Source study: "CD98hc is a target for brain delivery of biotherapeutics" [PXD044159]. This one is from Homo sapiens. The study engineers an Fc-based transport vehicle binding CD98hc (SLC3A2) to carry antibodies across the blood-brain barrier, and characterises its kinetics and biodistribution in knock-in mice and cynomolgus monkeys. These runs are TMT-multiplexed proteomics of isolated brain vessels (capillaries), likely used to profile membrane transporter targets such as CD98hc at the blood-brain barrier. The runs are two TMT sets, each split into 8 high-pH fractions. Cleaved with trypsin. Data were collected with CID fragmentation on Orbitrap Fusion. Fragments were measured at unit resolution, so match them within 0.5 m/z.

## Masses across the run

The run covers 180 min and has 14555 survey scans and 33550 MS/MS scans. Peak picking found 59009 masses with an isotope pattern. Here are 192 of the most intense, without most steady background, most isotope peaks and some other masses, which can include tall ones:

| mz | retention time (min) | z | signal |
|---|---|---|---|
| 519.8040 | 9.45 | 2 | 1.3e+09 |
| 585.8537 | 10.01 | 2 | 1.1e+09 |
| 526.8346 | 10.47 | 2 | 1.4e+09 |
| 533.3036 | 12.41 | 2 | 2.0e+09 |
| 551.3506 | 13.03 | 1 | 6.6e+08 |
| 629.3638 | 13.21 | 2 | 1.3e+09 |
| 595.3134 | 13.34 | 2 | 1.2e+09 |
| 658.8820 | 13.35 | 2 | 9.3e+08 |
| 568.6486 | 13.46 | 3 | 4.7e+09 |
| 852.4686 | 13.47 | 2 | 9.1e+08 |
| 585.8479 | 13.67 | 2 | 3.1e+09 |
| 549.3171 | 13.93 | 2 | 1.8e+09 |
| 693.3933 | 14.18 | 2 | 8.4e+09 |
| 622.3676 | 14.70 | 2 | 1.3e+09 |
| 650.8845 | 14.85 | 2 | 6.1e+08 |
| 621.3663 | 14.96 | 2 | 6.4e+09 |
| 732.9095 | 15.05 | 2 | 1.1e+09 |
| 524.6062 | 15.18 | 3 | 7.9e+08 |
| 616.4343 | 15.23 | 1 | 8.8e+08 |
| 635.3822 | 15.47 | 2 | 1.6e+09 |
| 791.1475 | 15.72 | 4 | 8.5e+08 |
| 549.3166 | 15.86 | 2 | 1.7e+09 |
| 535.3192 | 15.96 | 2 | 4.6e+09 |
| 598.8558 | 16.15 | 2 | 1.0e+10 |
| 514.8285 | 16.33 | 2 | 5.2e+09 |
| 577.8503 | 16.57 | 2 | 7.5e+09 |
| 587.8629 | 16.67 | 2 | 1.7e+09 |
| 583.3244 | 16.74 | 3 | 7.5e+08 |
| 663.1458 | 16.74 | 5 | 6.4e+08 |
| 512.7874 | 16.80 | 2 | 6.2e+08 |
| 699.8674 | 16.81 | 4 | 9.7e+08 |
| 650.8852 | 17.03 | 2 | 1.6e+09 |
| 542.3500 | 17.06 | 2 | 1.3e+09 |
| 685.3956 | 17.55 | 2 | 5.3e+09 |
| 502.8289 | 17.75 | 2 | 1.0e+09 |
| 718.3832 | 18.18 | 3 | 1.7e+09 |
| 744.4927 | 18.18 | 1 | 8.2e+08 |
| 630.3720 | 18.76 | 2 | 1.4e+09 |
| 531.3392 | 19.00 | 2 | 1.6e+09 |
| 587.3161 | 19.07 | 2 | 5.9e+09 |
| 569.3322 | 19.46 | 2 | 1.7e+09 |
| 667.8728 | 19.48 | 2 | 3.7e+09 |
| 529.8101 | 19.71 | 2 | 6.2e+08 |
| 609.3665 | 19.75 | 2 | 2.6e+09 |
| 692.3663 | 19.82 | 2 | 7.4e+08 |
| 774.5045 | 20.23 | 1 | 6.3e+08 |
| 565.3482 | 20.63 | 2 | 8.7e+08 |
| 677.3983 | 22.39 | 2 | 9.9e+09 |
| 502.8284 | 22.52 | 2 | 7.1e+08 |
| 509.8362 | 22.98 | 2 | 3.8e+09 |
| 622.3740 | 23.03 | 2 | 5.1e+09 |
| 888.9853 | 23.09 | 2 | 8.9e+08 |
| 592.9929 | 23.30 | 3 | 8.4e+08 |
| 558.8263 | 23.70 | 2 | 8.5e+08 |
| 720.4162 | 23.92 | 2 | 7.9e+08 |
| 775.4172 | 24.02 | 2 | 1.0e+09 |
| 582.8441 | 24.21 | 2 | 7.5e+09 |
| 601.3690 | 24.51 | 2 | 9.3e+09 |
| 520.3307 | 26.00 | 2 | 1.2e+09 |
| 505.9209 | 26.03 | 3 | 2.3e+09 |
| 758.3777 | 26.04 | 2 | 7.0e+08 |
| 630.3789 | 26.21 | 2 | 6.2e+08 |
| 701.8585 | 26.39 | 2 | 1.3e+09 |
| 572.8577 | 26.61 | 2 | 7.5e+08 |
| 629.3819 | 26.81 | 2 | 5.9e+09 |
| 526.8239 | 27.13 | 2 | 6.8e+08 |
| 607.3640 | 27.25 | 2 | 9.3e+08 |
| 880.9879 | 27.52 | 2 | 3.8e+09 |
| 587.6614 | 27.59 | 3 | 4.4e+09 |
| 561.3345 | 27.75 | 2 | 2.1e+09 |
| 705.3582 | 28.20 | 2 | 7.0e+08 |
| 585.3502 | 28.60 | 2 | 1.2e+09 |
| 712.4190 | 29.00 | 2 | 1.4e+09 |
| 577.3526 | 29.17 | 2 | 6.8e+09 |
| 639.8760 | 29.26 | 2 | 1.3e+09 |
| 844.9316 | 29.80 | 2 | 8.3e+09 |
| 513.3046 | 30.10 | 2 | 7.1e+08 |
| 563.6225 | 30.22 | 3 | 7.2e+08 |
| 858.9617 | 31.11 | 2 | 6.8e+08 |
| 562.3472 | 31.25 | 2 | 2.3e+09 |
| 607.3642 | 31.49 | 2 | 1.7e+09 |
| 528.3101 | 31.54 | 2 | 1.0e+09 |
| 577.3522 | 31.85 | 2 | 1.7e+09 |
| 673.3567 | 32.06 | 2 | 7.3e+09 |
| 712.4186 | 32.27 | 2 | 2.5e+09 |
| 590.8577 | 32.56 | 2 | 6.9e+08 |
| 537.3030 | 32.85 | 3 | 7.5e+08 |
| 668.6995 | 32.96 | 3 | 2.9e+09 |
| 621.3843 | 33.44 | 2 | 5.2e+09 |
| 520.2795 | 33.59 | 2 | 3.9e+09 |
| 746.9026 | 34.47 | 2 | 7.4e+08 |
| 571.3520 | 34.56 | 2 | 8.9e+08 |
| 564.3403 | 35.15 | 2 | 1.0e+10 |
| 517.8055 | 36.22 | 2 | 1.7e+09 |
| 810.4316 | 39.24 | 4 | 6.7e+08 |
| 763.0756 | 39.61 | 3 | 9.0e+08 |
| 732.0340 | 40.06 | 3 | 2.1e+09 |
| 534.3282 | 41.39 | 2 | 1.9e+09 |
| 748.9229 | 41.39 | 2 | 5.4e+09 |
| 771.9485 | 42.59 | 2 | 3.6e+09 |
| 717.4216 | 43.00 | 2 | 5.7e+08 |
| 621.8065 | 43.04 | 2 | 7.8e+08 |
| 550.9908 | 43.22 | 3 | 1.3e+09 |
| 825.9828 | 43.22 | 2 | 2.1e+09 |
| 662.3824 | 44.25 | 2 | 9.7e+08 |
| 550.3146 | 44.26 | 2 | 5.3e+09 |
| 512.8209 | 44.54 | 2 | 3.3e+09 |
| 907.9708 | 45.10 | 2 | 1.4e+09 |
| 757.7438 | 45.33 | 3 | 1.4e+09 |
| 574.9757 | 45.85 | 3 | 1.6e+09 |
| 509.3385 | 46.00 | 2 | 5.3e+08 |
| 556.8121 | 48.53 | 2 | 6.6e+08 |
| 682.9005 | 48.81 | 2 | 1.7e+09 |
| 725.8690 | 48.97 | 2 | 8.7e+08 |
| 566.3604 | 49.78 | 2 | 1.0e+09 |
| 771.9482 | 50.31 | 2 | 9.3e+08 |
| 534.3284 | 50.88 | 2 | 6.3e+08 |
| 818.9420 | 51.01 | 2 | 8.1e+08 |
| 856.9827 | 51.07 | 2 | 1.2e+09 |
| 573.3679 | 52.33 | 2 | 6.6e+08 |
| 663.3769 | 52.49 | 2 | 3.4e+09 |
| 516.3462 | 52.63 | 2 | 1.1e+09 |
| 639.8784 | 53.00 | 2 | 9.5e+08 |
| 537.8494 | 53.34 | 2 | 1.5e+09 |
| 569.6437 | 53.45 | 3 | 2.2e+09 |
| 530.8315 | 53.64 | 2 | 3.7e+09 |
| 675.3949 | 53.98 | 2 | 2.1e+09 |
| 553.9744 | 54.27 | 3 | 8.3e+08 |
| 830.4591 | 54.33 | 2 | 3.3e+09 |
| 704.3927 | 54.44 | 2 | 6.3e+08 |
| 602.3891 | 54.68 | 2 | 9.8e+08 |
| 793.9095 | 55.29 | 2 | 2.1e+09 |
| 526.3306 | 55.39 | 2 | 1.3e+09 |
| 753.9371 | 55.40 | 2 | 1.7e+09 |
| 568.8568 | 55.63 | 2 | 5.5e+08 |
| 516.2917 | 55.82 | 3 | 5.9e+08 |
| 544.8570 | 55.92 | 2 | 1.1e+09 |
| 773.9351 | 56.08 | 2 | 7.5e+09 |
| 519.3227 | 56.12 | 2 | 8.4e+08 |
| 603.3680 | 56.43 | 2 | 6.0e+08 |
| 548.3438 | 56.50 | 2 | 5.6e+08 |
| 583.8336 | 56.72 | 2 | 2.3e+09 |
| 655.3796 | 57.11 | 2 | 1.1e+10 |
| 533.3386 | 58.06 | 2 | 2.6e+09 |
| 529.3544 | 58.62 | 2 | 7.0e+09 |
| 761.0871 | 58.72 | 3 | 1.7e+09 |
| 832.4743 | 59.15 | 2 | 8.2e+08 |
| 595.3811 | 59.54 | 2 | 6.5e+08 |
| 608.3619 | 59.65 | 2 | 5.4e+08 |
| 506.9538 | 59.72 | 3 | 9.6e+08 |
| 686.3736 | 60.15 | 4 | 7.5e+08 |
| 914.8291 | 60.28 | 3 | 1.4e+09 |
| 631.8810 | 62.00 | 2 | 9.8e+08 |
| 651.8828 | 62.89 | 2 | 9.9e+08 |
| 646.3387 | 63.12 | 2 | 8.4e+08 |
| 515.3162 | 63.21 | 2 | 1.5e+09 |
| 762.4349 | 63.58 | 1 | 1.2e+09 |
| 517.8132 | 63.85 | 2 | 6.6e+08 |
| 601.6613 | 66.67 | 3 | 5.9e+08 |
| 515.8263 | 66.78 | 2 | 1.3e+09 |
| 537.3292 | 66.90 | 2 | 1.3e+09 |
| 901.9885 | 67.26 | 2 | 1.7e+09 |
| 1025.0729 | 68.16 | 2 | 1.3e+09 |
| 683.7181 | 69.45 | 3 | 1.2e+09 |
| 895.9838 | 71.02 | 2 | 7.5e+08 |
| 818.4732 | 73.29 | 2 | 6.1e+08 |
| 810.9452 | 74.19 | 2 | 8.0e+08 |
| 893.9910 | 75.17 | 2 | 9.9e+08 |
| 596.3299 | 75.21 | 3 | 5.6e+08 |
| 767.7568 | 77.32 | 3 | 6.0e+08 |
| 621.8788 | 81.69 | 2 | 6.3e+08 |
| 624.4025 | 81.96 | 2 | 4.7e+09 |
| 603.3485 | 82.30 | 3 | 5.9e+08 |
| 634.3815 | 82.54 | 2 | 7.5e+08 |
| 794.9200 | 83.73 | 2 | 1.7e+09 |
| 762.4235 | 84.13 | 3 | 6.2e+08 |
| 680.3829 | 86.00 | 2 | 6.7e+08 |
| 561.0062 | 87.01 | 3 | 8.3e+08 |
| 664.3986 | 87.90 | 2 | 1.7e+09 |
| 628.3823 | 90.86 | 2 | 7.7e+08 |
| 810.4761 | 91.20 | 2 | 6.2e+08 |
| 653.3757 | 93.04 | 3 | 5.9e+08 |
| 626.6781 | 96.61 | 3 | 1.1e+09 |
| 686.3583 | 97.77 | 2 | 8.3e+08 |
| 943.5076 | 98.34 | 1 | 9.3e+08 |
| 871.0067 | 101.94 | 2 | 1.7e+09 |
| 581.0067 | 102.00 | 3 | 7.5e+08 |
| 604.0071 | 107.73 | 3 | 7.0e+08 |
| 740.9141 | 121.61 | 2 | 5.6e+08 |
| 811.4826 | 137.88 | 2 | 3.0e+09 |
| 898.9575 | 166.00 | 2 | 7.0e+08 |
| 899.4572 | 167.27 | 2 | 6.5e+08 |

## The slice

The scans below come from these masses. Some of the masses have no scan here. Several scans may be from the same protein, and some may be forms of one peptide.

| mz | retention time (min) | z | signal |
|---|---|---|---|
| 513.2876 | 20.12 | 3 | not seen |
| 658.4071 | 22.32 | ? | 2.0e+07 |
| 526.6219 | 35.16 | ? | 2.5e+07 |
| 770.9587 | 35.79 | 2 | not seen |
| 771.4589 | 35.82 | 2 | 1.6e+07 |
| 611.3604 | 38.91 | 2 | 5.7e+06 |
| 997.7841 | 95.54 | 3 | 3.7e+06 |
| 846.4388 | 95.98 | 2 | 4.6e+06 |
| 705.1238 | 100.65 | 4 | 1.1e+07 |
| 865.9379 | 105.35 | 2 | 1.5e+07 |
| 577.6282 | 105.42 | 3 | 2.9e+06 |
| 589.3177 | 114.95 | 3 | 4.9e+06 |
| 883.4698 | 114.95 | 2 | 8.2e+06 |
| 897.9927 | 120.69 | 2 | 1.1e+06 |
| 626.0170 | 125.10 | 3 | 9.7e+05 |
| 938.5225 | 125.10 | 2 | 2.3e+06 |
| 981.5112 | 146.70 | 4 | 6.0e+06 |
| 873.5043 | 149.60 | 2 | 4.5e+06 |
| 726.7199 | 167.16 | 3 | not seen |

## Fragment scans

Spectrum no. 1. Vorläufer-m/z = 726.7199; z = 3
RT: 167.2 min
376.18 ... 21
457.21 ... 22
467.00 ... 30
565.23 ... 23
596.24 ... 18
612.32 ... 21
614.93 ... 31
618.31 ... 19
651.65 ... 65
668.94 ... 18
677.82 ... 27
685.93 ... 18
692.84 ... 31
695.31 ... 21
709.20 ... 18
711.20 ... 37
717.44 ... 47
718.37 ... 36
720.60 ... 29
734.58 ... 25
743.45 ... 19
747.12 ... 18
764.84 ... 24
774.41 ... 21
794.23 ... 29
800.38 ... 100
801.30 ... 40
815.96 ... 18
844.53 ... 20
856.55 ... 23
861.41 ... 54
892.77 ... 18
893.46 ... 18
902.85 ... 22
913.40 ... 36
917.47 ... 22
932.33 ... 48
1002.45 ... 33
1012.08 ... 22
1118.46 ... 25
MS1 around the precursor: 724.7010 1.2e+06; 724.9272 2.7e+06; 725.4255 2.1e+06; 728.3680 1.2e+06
Assigned peaks: y5 at 717.44; y6 at 774.41; y7 at 861.41; y8 at 932.33; y10 at 1118.46; y13++ at 747.12; y16++ at 917.47; b5 at 800.38; b6 at 913.40; b14++ at 856.55; b16++ at 1002.45; b8-H2O++ at 565.23; b9-H2O++ at 614.93; y3 or y8++ at 467.00; prec-H2O+++ at 720.60; b5 isotope at 801.30
Peptide call: [TMT6plex]-DDIINIFSVASGHLYER [secure, 99%]
Protein: UDP-glucose:glycoprotein glucosyltransferase 1 (UGGT1, Q9NYU2)

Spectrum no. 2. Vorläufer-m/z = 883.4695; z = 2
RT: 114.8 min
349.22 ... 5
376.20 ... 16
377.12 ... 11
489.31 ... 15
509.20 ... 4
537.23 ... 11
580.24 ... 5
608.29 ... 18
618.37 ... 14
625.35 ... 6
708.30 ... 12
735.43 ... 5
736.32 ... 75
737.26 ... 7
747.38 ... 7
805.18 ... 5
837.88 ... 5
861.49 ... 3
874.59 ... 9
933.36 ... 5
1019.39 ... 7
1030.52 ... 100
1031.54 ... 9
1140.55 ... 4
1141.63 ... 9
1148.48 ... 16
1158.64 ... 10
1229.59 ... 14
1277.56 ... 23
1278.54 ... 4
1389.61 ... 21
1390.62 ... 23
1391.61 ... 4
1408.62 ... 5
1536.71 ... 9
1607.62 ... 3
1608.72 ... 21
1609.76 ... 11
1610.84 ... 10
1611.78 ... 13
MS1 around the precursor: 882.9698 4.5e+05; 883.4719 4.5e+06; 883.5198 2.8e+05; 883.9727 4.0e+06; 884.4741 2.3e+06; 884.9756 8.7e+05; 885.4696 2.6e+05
Assigned peaks: y1 at 376.20; y2 at 489.31; y3 at 618.37; y4 at 747.38; y5 at 933.36; y6 at 1030.52; y7 at 1158.64; y8 at 1229.59; y9 at 1389.61; b2 at 537.23; b3 at 608.29; b4 at 736.32; b6 at 1019.39; b7 at 1148.48; b8 at 1277.56; b9 at 1390.62; y7-H2O at 1140.55; y7-NH3 at 1141.63; a1 at 349.22; a2 at 509.20; a3 at 580.24; a4 at 708.30; prec-H2O++ at 874.59; b4 isotope at 737.26; y6 isotope at 1031.54; b8 isotope at 1278.54; b9 isotope at 1391.61
Peptide call: [TMT6plex]-FC[Carbamidomethyl]AQPWEEIK[TMT6plex] [secure, 99%]
Protein: Ectonucleoside triphosphate diphosphohydrolase 1 (ENTPD1, P49961)

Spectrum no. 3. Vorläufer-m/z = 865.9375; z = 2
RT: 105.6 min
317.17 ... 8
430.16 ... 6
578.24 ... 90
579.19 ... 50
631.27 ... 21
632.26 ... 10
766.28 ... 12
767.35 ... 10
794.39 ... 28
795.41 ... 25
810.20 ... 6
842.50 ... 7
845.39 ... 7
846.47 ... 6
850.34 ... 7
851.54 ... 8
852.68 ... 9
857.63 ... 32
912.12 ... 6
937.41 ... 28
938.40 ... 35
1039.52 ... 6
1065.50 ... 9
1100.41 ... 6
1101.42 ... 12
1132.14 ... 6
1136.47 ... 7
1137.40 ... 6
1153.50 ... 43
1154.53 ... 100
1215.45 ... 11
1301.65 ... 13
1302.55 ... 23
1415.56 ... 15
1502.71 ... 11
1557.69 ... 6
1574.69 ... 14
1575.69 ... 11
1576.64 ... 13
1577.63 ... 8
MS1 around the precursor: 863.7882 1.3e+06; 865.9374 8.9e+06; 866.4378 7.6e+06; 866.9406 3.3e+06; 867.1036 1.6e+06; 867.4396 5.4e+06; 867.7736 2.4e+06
Assigned peaks: y5 at 578.24; y8 at 937.41; y9 at 1100.41; y11 at 1301.65; b1 at 317.17; b2 at 430.16; b4 at 631.27; b5 at 794.39; b8 at 1153.50; b8-NH3 at 1136.47; a5 at 766.28; b4 isotope at 632.26
Peptide call: [TMT6plex]-SLSNYPFDFQGAR [probable, 90%]
Protein: Ectonucleoside triphosphate diphosphohydrolase 1 (ENTPD1, P49961)

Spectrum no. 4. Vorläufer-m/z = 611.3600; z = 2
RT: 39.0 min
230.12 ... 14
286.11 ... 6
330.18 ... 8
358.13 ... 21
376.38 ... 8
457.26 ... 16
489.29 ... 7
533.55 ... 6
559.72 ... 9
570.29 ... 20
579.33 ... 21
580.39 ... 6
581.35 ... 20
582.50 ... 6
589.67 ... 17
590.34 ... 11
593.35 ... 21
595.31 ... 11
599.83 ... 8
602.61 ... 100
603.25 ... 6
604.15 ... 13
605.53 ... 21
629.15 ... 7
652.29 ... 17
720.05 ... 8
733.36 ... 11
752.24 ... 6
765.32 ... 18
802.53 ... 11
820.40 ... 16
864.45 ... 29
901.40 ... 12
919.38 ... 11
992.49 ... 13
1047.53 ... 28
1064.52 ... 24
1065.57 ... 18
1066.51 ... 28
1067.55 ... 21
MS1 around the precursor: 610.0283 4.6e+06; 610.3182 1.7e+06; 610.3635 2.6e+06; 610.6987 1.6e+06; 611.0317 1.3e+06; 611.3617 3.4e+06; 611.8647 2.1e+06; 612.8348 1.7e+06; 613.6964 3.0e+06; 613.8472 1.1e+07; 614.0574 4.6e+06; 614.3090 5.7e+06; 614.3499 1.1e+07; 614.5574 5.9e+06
Assigned peaks: y4 at 489.29; y5 at 652.29; y6 at 765.32; y7 at 864.45; b1 at 358.13; b2 at 457.26; b3 at 570.29; b4 at 733.36; b5 at 820.40; b6 at 919.38; b7 at 1047.53; y2-NH3 at 286.11; b6-H2O at 901.40; a1 at 330.18; prec-H2O++ at 602.61; prec-NH3++ at 603.25
Peptide call: [TMT6plex]-QVIYSVQR [secure, 99%]
Protein: G-protein coupled receptor-associated protein LMBRD2 (LMBRD2, Q68DH5)

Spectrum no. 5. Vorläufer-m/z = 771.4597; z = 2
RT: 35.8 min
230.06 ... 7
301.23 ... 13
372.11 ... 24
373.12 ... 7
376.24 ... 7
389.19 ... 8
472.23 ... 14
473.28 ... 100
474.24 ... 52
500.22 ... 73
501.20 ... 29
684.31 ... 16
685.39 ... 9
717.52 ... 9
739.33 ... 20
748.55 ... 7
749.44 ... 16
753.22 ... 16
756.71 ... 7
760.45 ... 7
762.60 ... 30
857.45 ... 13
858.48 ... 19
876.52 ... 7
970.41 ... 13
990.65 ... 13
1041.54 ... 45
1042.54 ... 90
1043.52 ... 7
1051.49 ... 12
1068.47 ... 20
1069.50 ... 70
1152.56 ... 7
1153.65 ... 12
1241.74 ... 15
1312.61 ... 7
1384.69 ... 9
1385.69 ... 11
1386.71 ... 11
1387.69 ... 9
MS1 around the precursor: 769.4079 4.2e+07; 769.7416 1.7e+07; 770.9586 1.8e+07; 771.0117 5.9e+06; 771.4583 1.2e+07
Assigned peaks: y1 at 376.24; y2 at 473.28; y5 at 760.45; y6 at 857.45; y8 at 1041.54; b1 at 301.23; b2 at 372.11; b3 at 500.22; b5 at 684.31; b9 at 1068.47; y9-NH3 at 1152.56; b9-NH3 at 1051.49; a3 at 472.23; b2 isotope at 373.12; b3 isotope at 501.20; b5 isotope at 685.39
Peptide call: [TMT6plex]-AAQPSPSTVPK[TMT6plex] picked at isotope +1 [probable, 90%]; else [TMT6plex]-AAQ[Deamidated]PSPSTVPK[TMT6plex] [outside chance, 5%]
Protein: Transcriptional regulator ERG (ERG, P11308)

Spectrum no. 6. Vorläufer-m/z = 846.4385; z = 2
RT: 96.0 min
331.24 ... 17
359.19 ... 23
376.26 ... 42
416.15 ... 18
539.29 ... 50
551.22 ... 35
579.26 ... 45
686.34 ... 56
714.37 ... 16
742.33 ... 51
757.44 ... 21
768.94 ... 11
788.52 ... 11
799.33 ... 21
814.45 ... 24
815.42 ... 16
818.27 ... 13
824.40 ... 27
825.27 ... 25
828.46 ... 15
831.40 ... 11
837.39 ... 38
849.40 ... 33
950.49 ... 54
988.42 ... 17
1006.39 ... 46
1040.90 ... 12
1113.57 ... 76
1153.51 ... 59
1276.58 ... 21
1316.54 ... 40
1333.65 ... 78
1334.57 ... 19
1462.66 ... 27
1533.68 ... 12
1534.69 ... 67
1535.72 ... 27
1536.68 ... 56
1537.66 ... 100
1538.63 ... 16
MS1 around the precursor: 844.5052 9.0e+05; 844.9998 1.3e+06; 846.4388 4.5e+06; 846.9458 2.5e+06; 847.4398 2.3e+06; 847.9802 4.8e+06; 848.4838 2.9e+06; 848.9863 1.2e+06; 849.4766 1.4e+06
Assigned peaks: y1 at 376.26; y2 at 539.29; y3 at 686.34; y4 at 849.40; y5 at 950.49; y6 at 1113.57; y7 at 1276.58; y8 at 1333.65; b1 at 359.19; b2 at 416.15; b3 at 579.26; b4 at 742.33; b6 at 1006.39; b7 at 1153.51; b8 at 1316.54; y4-H2O at 831.40; b6-H2O at 988.42; a1 at 331.24; a3 at 551.22; a4 at 714.37; prec-H2O++ at 837.39; y8 isotope at 1334.57
Peptide call: [TMT6plex]-EGYYTYFYK[TMT6plex] [secure, 99%]
Protein: Matrix metalloproteinase-24 (MMP24, Q9Y5R2)

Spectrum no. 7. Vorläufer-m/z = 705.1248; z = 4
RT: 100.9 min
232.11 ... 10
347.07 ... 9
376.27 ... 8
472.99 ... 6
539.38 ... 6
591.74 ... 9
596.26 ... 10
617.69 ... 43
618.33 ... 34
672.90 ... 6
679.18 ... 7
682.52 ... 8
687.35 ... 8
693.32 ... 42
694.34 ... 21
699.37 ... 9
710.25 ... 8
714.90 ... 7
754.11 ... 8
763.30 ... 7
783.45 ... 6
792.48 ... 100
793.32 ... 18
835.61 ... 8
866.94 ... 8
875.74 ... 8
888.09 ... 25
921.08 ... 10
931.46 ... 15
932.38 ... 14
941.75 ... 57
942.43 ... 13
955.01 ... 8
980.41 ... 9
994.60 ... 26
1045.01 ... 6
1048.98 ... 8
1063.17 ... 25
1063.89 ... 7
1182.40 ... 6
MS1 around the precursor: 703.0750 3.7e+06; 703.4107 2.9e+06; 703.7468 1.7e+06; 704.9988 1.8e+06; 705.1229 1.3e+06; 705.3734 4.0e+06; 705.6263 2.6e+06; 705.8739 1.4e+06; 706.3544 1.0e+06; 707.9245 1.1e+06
Assigned peaks: y1 at 376.27; y2 at 539.38; y3 at 596.26; y4 at 693.32; y4++ at 347.07; y8++ at 617.69; y12++ at 866.94; y13++ at 931.46; b12++ at 792.48; b14++ at 921.08; b15++ at 994.60; b16++ at 1063.17; b12-H2O++ at 783.45; y4 isotope at 694.34
Peptide call: [TMT6plex]-DIQVASNEILRDPC[Carbamidomethyl]FHPGYK[TMT6plex] [probable, 90%]
Protein: Ectonucleoside triphosphate diphosphohydrolase 1 (ENTPD1, P49961)

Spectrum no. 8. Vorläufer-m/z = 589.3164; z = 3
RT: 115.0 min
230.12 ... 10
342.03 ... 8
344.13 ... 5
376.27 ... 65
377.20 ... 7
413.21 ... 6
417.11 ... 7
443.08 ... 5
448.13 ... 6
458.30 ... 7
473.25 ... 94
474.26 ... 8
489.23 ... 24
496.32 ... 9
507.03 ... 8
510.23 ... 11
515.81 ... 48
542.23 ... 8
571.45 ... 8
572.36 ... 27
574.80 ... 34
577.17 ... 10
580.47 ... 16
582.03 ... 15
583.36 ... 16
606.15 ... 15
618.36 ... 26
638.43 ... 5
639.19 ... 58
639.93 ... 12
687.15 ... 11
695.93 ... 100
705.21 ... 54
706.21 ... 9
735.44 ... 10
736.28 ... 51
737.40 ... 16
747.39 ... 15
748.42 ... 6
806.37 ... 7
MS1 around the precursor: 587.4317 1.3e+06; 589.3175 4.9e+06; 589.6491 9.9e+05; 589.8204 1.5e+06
The same neutral mass as scan 2, at another charge and at about the same time. The peaks in common include scan 2's b4, y1, y2, y3 and y4.
Assigned peaks: y1 at 376.27; y2 at 489.23; y3 at 618.36; y4 at 747.39; y6++ at 515.81; b1 at 377.20; b4 at 736.28; b5++ at 417.11; b6++ at 510.23; b7++ at 574.80; b8++ at 639.19; b9++ at 695.93; y5-H2O++ at 458.30; prec-H2O+++ at 583.36; b4 isotope at 737.40; y4 isotope at 748.42
Peptide call: [TMT6plex]-FC[Carbamidomethyl]AQPWEEIK[TMT6plex] [secure, 99%]
Protein: Ectonucleoside triphosphate diphosphohydrolase 1 (ENTPD1, P49961)

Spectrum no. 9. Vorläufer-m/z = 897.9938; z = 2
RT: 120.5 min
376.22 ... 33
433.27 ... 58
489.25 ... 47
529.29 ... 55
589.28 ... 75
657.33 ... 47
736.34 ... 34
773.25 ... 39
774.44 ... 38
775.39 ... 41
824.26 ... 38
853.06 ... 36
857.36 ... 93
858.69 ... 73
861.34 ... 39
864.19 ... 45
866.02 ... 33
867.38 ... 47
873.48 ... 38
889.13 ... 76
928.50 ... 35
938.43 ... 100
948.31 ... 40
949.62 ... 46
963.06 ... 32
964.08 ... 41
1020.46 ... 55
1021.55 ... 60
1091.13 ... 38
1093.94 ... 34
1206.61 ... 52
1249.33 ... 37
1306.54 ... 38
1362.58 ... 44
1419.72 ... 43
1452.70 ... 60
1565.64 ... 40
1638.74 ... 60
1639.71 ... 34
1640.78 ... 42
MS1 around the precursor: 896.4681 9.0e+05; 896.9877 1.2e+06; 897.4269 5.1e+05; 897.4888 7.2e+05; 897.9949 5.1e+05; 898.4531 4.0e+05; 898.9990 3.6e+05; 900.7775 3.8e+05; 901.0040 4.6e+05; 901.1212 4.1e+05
Assigned peaks: y1 at 376.22; y2 at 433.27; y4 at 589.28; y5 at 736.34; y6 at 867.38; y7 at 938.43; y12 at 1452.70; b3 at 529.29; b4 at 657.33; b6 at 857.36; b7 at 928.50; b9 at 1206.61; b11 at 1362.58; b12 at 1419.72; prec-H2O++ at 889.13
Peptide call: [TMT6plex]-IGEQAEAMFGVGK[TMT6plex] [secure, 99%]
Protein: Inositol 1,4,5-trisphosphate-gated calcium channel ITPR3 (ITPR3, Q14573)

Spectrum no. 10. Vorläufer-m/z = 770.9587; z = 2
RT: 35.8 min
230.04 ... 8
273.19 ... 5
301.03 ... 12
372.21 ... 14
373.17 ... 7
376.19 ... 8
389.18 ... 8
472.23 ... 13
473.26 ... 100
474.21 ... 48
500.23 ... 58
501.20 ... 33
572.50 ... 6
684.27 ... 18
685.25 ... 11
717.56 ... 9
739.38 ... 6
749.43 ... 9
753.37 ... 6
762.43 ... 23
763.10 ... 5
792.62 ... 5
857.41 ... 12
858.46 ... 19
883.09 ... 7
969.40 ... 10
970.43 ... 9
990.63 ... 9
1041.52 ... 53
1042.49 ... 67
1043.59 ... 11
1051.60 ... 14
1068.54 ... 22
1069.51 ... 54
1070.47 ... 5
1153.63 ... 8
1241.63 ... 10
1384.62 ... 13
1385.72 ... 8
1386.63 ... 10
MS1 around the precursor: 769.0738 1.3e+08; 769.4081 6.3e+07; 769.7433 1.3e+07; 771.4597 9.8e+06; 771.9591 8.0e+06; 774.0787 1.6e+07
Assigned peaks: y1 at 376.19; y2 at 473.26; y3 at 572.50; y6 at 857.41; y8 at 1041.52; b1 at 301.03; b2 at 372.21; b3 at 500.23; b5 at 684.27; b8 at 969.40; b9 at 1068.54; b9-NH3 at 1051.60; a1 at 273.19; a3 at 472.23; a6 at 753.37
Peptide call: [TMT6plex]-AAQPSPSTVPK[TMT6plex] [secure, 99%]
Protein: Transcriptional regulator ERG (ERG, P11308)

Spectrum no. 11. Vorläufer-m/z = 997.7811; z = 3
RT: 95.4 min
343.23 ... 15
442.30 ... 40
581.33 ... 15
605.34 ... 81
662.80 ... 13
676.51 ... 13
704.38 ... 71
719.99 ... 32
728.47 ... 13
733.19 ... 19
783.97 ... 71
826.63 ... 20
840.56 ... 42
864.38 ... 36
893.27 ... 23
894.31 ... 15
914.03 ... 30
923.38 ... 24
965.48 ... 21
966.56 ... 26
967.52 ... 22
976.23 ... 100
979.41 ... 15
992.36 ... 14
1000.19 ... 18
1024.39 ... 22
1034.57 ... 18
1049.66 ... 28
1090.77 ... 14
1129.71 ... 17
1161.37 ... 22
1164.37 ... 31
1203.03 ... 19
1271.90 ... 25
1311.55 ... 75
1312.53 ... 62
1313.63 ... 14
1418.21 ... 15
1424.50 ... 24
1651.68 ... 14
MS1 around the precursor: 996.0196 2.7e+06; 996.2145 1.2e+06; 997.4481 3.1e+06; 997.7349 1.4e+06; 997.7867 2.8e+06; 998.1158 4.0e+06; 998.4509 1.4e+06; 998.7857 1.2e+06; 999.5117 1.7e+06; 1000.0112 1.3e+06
Assigned peaks: y5 at 733.19; y6 at 893.27; y7 at 992.36; y9 at 1164.37; y10 at 1311.55; y11 at 1424.50; y16++ at 1034.57; y20+++ at 864.38; b6 at 923.38; b7 at 1024.39; b8 at 1161.37; b8++ at 581.33; b9++ at 662.80; b10++ at 719.99; b11++ at 783.97; b12++ at 840.56; b13++ at 914.03; b15++ at 1000.19; b16++ at 1049.66; b17++ at 1129.71; b18++ at 1203.03; b19++ at 1271.90; y6 isotope at 894.31; y10 isotope at 1312.53
Peptide call: [TMT6plex]-GLAYC[Carbamidomethyl]ETHYNQLFGDVC[Carbamidomethyl]FHC[Carbamidomethyl]NR picked at isotope +1 [secure, 99%]
Protein: LIM and senescent cell antigen-like-containing domain protein 1 (LIMS1, P48059)

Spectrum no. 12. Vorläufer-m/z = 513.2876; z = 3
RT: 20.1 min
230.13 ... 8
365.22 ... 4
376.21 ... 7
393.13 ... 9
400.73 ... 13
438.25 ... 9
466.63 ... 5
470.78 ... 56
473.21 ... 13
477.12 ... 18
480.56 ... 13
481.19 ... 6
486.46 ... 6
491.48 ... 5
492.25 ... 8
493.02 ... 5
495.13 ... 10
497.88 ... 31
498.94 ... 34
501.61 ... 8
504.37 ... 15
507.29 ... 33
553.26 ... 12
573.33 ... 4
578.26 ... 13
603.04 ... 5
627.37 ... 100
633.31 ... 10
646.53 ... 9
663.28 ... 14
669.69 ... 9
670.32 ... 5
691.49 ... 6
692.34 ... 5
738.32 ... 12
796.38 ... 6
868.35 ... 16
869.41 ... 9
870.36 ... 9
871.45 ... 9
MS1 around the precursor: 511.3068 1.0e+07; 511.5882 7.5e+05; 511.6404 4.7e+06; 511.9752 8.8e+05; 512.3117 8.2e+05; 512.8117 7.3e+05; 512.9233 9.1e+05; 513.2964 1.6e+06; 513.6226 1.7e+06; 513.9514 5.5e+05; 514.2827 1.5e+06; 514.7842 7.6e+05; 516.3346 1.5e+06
Assigned peaks: none
Peptide call: no confident match

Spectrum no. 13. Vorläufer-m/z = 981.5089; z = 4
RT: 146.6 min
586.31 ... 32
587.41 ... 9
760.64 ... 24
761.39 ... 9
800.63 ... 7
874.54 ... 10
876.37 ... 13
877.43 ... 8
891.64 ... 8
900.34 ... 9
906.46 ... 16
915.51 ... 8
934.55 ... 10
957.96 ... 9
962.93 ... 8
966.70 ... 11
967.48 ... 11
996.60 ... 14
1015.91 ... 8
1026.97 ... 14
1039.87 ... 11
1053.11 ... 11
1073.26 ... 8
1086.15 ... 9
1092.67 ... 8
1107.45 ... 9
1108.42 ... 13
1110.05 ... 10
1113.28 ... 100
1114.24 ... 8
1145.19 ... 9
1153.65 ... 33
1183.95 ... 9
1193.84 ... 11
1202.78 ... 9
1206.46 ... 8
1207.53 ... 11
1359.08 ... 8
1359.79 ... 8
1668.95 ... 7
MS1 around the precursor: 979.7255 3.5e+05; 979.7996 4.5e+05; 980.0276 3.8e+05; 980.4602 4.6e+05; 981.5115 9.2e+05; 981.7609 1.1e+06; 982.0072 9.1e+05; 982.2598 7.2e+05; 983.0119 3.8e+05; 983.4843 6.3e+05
Assigned peaks: y3 at 586.31; y11++ at 760.64; y15++ at 996.60; y16++ at 1053.11; y17++ at 1110.05; y18++ at 1153.65; y22++ at 1359.08; y27+++ at 1073.26; b6 at 876.37; b9 at 1206.46; b16++ at 966.70; b20++ at 1202.78; b20-H2O++ at 1193.84; y13++ or y21+++ at 874.54; y3 isotope at 587.41; b6 isotope at 877.43
Peptide call: [TMT6plex]-GQYQGLSQDPNSLSNLDQ[Deamidated]DLPNNMIHQVPIK[TMT6plex] [uncertain, 45%]; else [TMT6plex]-GQYQGLSQDPNSLSNLDQDLPNNMIHQ[Deamidated]VPIK[TMT6plex] [outside chance, 10%]; else [TMT6plex]-GQYQGLSQDPNSLSNLDQDLPNN[Deamidated]MIHQVPIK[TMT6plex] [outside chance, 10%]; else [TMT6plex]-GQYQGLSQDPNSLSNLDQDLPN[Deamidated]NMIHQVPIK[TMT6plex] [outside chance, 10%]
Protein: UDP-glucose:glycoprotein glucosyltransferase 1 (UGGT1, Q9NYU2), if the peptide is right

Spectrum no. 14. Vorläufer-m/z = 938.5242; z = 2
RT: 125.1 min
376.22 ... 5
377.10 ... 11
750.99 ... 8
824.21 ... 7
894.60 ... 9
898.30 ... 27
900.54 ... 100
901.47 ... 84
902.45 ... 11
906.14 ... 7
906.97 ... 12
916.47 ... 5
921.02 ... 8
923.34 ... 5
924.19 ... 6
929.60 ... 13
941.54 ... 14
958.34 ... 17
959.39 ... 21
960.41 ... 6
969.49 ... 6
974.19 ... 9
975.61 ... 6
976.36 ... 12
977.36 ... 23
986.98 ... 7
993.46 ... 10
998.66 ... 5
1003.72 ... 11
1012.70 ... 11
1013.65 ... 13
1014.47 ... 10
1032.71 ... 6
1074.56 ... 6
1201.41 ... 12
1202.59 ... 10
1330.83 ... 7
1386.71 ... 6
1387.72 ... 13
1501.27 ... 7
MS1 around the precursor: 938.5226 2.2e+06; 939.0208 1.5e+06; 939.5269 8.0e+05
Assigned peaks: y1 at 376.22; y6 at 900.54; y7 at 1013.65; y9 at 1201.41; y11 at 1386.71; y13++ at 824.21; b3 at 377.10; b9 at 976.36; b13 at 1387.72; b9-H2O at 958.34; b9-NH3 at 959.39; prec-H2O++ at 929.60; b9-NH3 isotope at 960.41; y7 isotope at 1014.47; y9 isotope at 1202.59
Peptide call: NDFIGQSTIPLNSLK[TMT6plex] [secure, 99%]
Protein: Isoform 2 of 1-phosphatidylinositol 4,5-bisphosphate phosphodiesterase delta-1 (PLCD1, P51178-2) (or a close relative)

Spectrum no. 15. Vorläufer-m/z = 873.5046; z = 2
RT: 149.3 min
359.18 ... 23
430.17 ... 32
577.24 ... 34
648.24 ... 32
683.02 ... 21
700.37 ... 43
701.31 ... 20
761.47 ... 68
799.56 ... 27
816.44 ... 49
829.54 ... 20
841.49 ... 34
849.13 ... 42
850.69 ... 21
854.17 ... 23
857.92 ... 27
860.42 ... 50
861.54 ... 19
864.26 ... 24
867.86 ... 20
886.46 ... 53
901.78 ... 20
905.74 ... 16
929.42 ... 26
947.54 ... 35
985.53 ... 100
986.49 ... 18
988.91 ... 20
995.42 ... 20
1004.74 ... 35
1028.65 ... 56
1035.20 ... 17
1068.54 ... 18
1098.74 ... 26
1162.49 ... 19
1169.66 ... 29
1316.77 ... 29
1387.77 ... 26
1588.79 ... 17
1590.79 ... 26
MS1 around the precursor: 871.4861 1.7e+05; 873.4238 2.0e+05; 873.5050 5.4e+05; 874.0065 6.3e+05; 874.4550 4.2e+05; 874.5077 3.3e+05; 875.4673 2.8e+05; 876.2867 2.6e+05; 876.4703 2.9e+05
Assigned peaks: y6 at 700.37; y7 at 799.56; y8 at 886.46; y9 at 985.53; y10 at 1098.74; y11 at 1169.66; y12 at 1316.77; y13 at 1387.77; b1 at 359.18; b2 at 430.17; b3 at 577.24; b4 at 648.24; b5 at 761.47; b6 at 860.42; b7 at 947.54; b7-H2O at 929.42; b8-H2O at 1028.65; prec-H2O++ at 864.26; y6 isotope at 701.31; b6 isotope at 861.54; y9 isotope at 986.49
Peptide call: [TMT6plex]-EAFAIVSVPVSEIR [uncertain, 50%]; else [TMT6plex]-EAFAIVSVPLSEVR [uncertain, 50%]
Protein: Inositol 1,4,5-trisphosphate-gated calcium channel ITPR3 (ITPR3, Q14573), if the peptide is right

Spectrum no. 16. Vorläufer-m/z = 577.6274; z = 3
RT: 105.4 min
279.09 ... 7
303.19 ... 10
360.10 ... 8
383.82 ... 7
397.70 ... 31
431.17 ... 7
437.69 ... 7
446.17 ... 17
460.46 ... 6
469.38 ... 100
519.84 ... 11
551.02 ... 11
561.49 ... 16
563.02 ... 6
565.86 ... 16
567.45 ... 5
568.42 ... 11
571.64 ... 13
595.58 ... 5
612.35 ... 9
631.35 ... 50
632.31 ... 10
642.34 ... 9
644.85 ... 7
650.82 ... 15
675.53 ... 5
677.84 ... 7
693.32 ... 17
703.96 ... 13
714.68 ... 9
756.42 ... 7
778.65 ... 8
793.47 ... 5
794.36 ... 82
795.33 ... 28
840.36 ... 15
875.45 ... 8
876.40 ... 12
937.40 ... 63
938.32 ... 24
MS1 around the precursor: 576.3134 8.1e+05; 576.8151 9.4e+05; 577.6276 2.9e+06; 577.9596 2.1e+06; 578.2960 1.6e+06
The same neutral mass as scan 3, at another charge and at about the same time. Shared peaks include scan 3's b4, b5 and y8.
Assigned peaks: y3 at 303.19; y4 at 431.17; y6 at 693.32; y7 at 840.36; y8 at 937.40; y8++ at 469.38; y9++ at 551.02; b4 at 631.35; b5 at 794.36; b5++ at 397.70; b6++ at 446.17; b7++ at 519.84; b9++ at 650.82; b8-H2O++ at 568.42; prec-H2O+++ at 571.64; b4 isotope at 632.31; b5 isotope at 795.33; y8 isotope at 938.32
Peptide call: [TMT6plex]-SLSNYPFDFQGAR [secure, 99%]
Protein: Ectonucleoside triphosphate diphosphohydrolase 1 (ENTPD1, P49961)

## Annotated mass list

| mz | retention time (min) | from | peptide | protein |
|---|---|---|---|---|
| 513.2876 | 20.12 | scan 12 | unknown | - |
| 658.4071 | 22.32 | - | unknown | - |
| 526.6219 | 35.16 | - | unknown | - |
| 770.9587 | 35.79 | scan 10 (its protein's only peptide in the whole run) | [TMT6plex]-AAQPSPSTVPK[TMT6plex] | ERG (rests on one peptide) |
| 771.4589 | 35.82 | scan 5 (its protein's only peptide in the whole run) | [TMT6plex]-AAQPSPSTVPK[TMT6plex] picked at isotope +1 | ERG (rests on one peptide) |
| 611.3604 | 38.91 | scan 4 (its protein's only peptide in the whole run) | [TMT6plex]-QVIYSVQR | LMBRD2 (rests on one peptide) |
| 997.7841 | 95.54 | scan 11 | [TMT6plex]-GLAYC[Carbamidomethyl]ETHYNQLFGDVC[Carbamidomethyl]FHC[Carbamidomethyl]NR picked at isotope +1 | LIMS1 |
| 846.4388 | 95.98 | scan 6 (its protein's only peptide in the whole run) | [TMT6plex]-EGYYTYFYK[TMT6plex] | MMP24 (rests on one peptide) |
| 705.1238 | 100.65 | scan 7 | [TMT6plex]-DIQVASNEILRDPC[Carbamidomethyl]FHPGYK[TMT6plex] | ENTPD1 |
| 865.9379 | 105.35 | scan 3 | [TMT6plex]-SLSNYPFDFQGAR | ENTPD1 |
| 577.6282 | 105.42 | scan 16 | [TMT6plex]-SLSNYPFDFQGAR | ENTPD1 |
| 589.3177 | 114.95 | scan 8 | [TMT6plex]-FC[Carbamidomethyl]AQPWEEIK[TMT6plex] | ENTPD1 |
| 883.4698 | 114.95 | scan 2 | [TMT6plex]-FC[Carbamidomethyl]AQPWEEIK[TMT6plex] | ENTPD1 |
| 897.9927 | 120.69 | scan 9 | [TMT6plex]-IGEQAEAMFGVGK[TMT6plex] | ITPR3 |
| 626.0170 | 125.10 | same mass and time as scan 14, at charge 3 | NDFIGQSTIPLNSLK[TMT6plex] | PLCD1 (or a close relative) |
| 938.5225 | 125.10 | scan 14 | NDFIGQSTIPLNSLK[TMT6plex] | PLCD1 (or a close relative) |
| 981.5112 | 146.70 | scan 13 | [TMT6plex]-GQYQGLSQDPNSLSNLDQ[Deamidated]DLPNNMIHQVPIK[TMT6plex] (only a guess) | UGGT1, if the peptide is right |
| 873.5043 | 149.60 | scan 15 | [TMT6plex]-EAFAIVSVPVSEIR (uncertain) | ITPR3, if the peptide is right |
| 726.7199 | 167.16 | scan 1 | [TMT6plex]-DDIINIFSVASGHLYER | UGGT1 |

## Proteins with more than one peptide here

- Scans 2, 3, 7, 8 and 16: 3 peptides of Ectonucleoside triphosphate diphosphohydrolase 1 (ENTPD1, P49961). These scans cover residues 155-167, 269-288 and 389-398 of its 510 residues.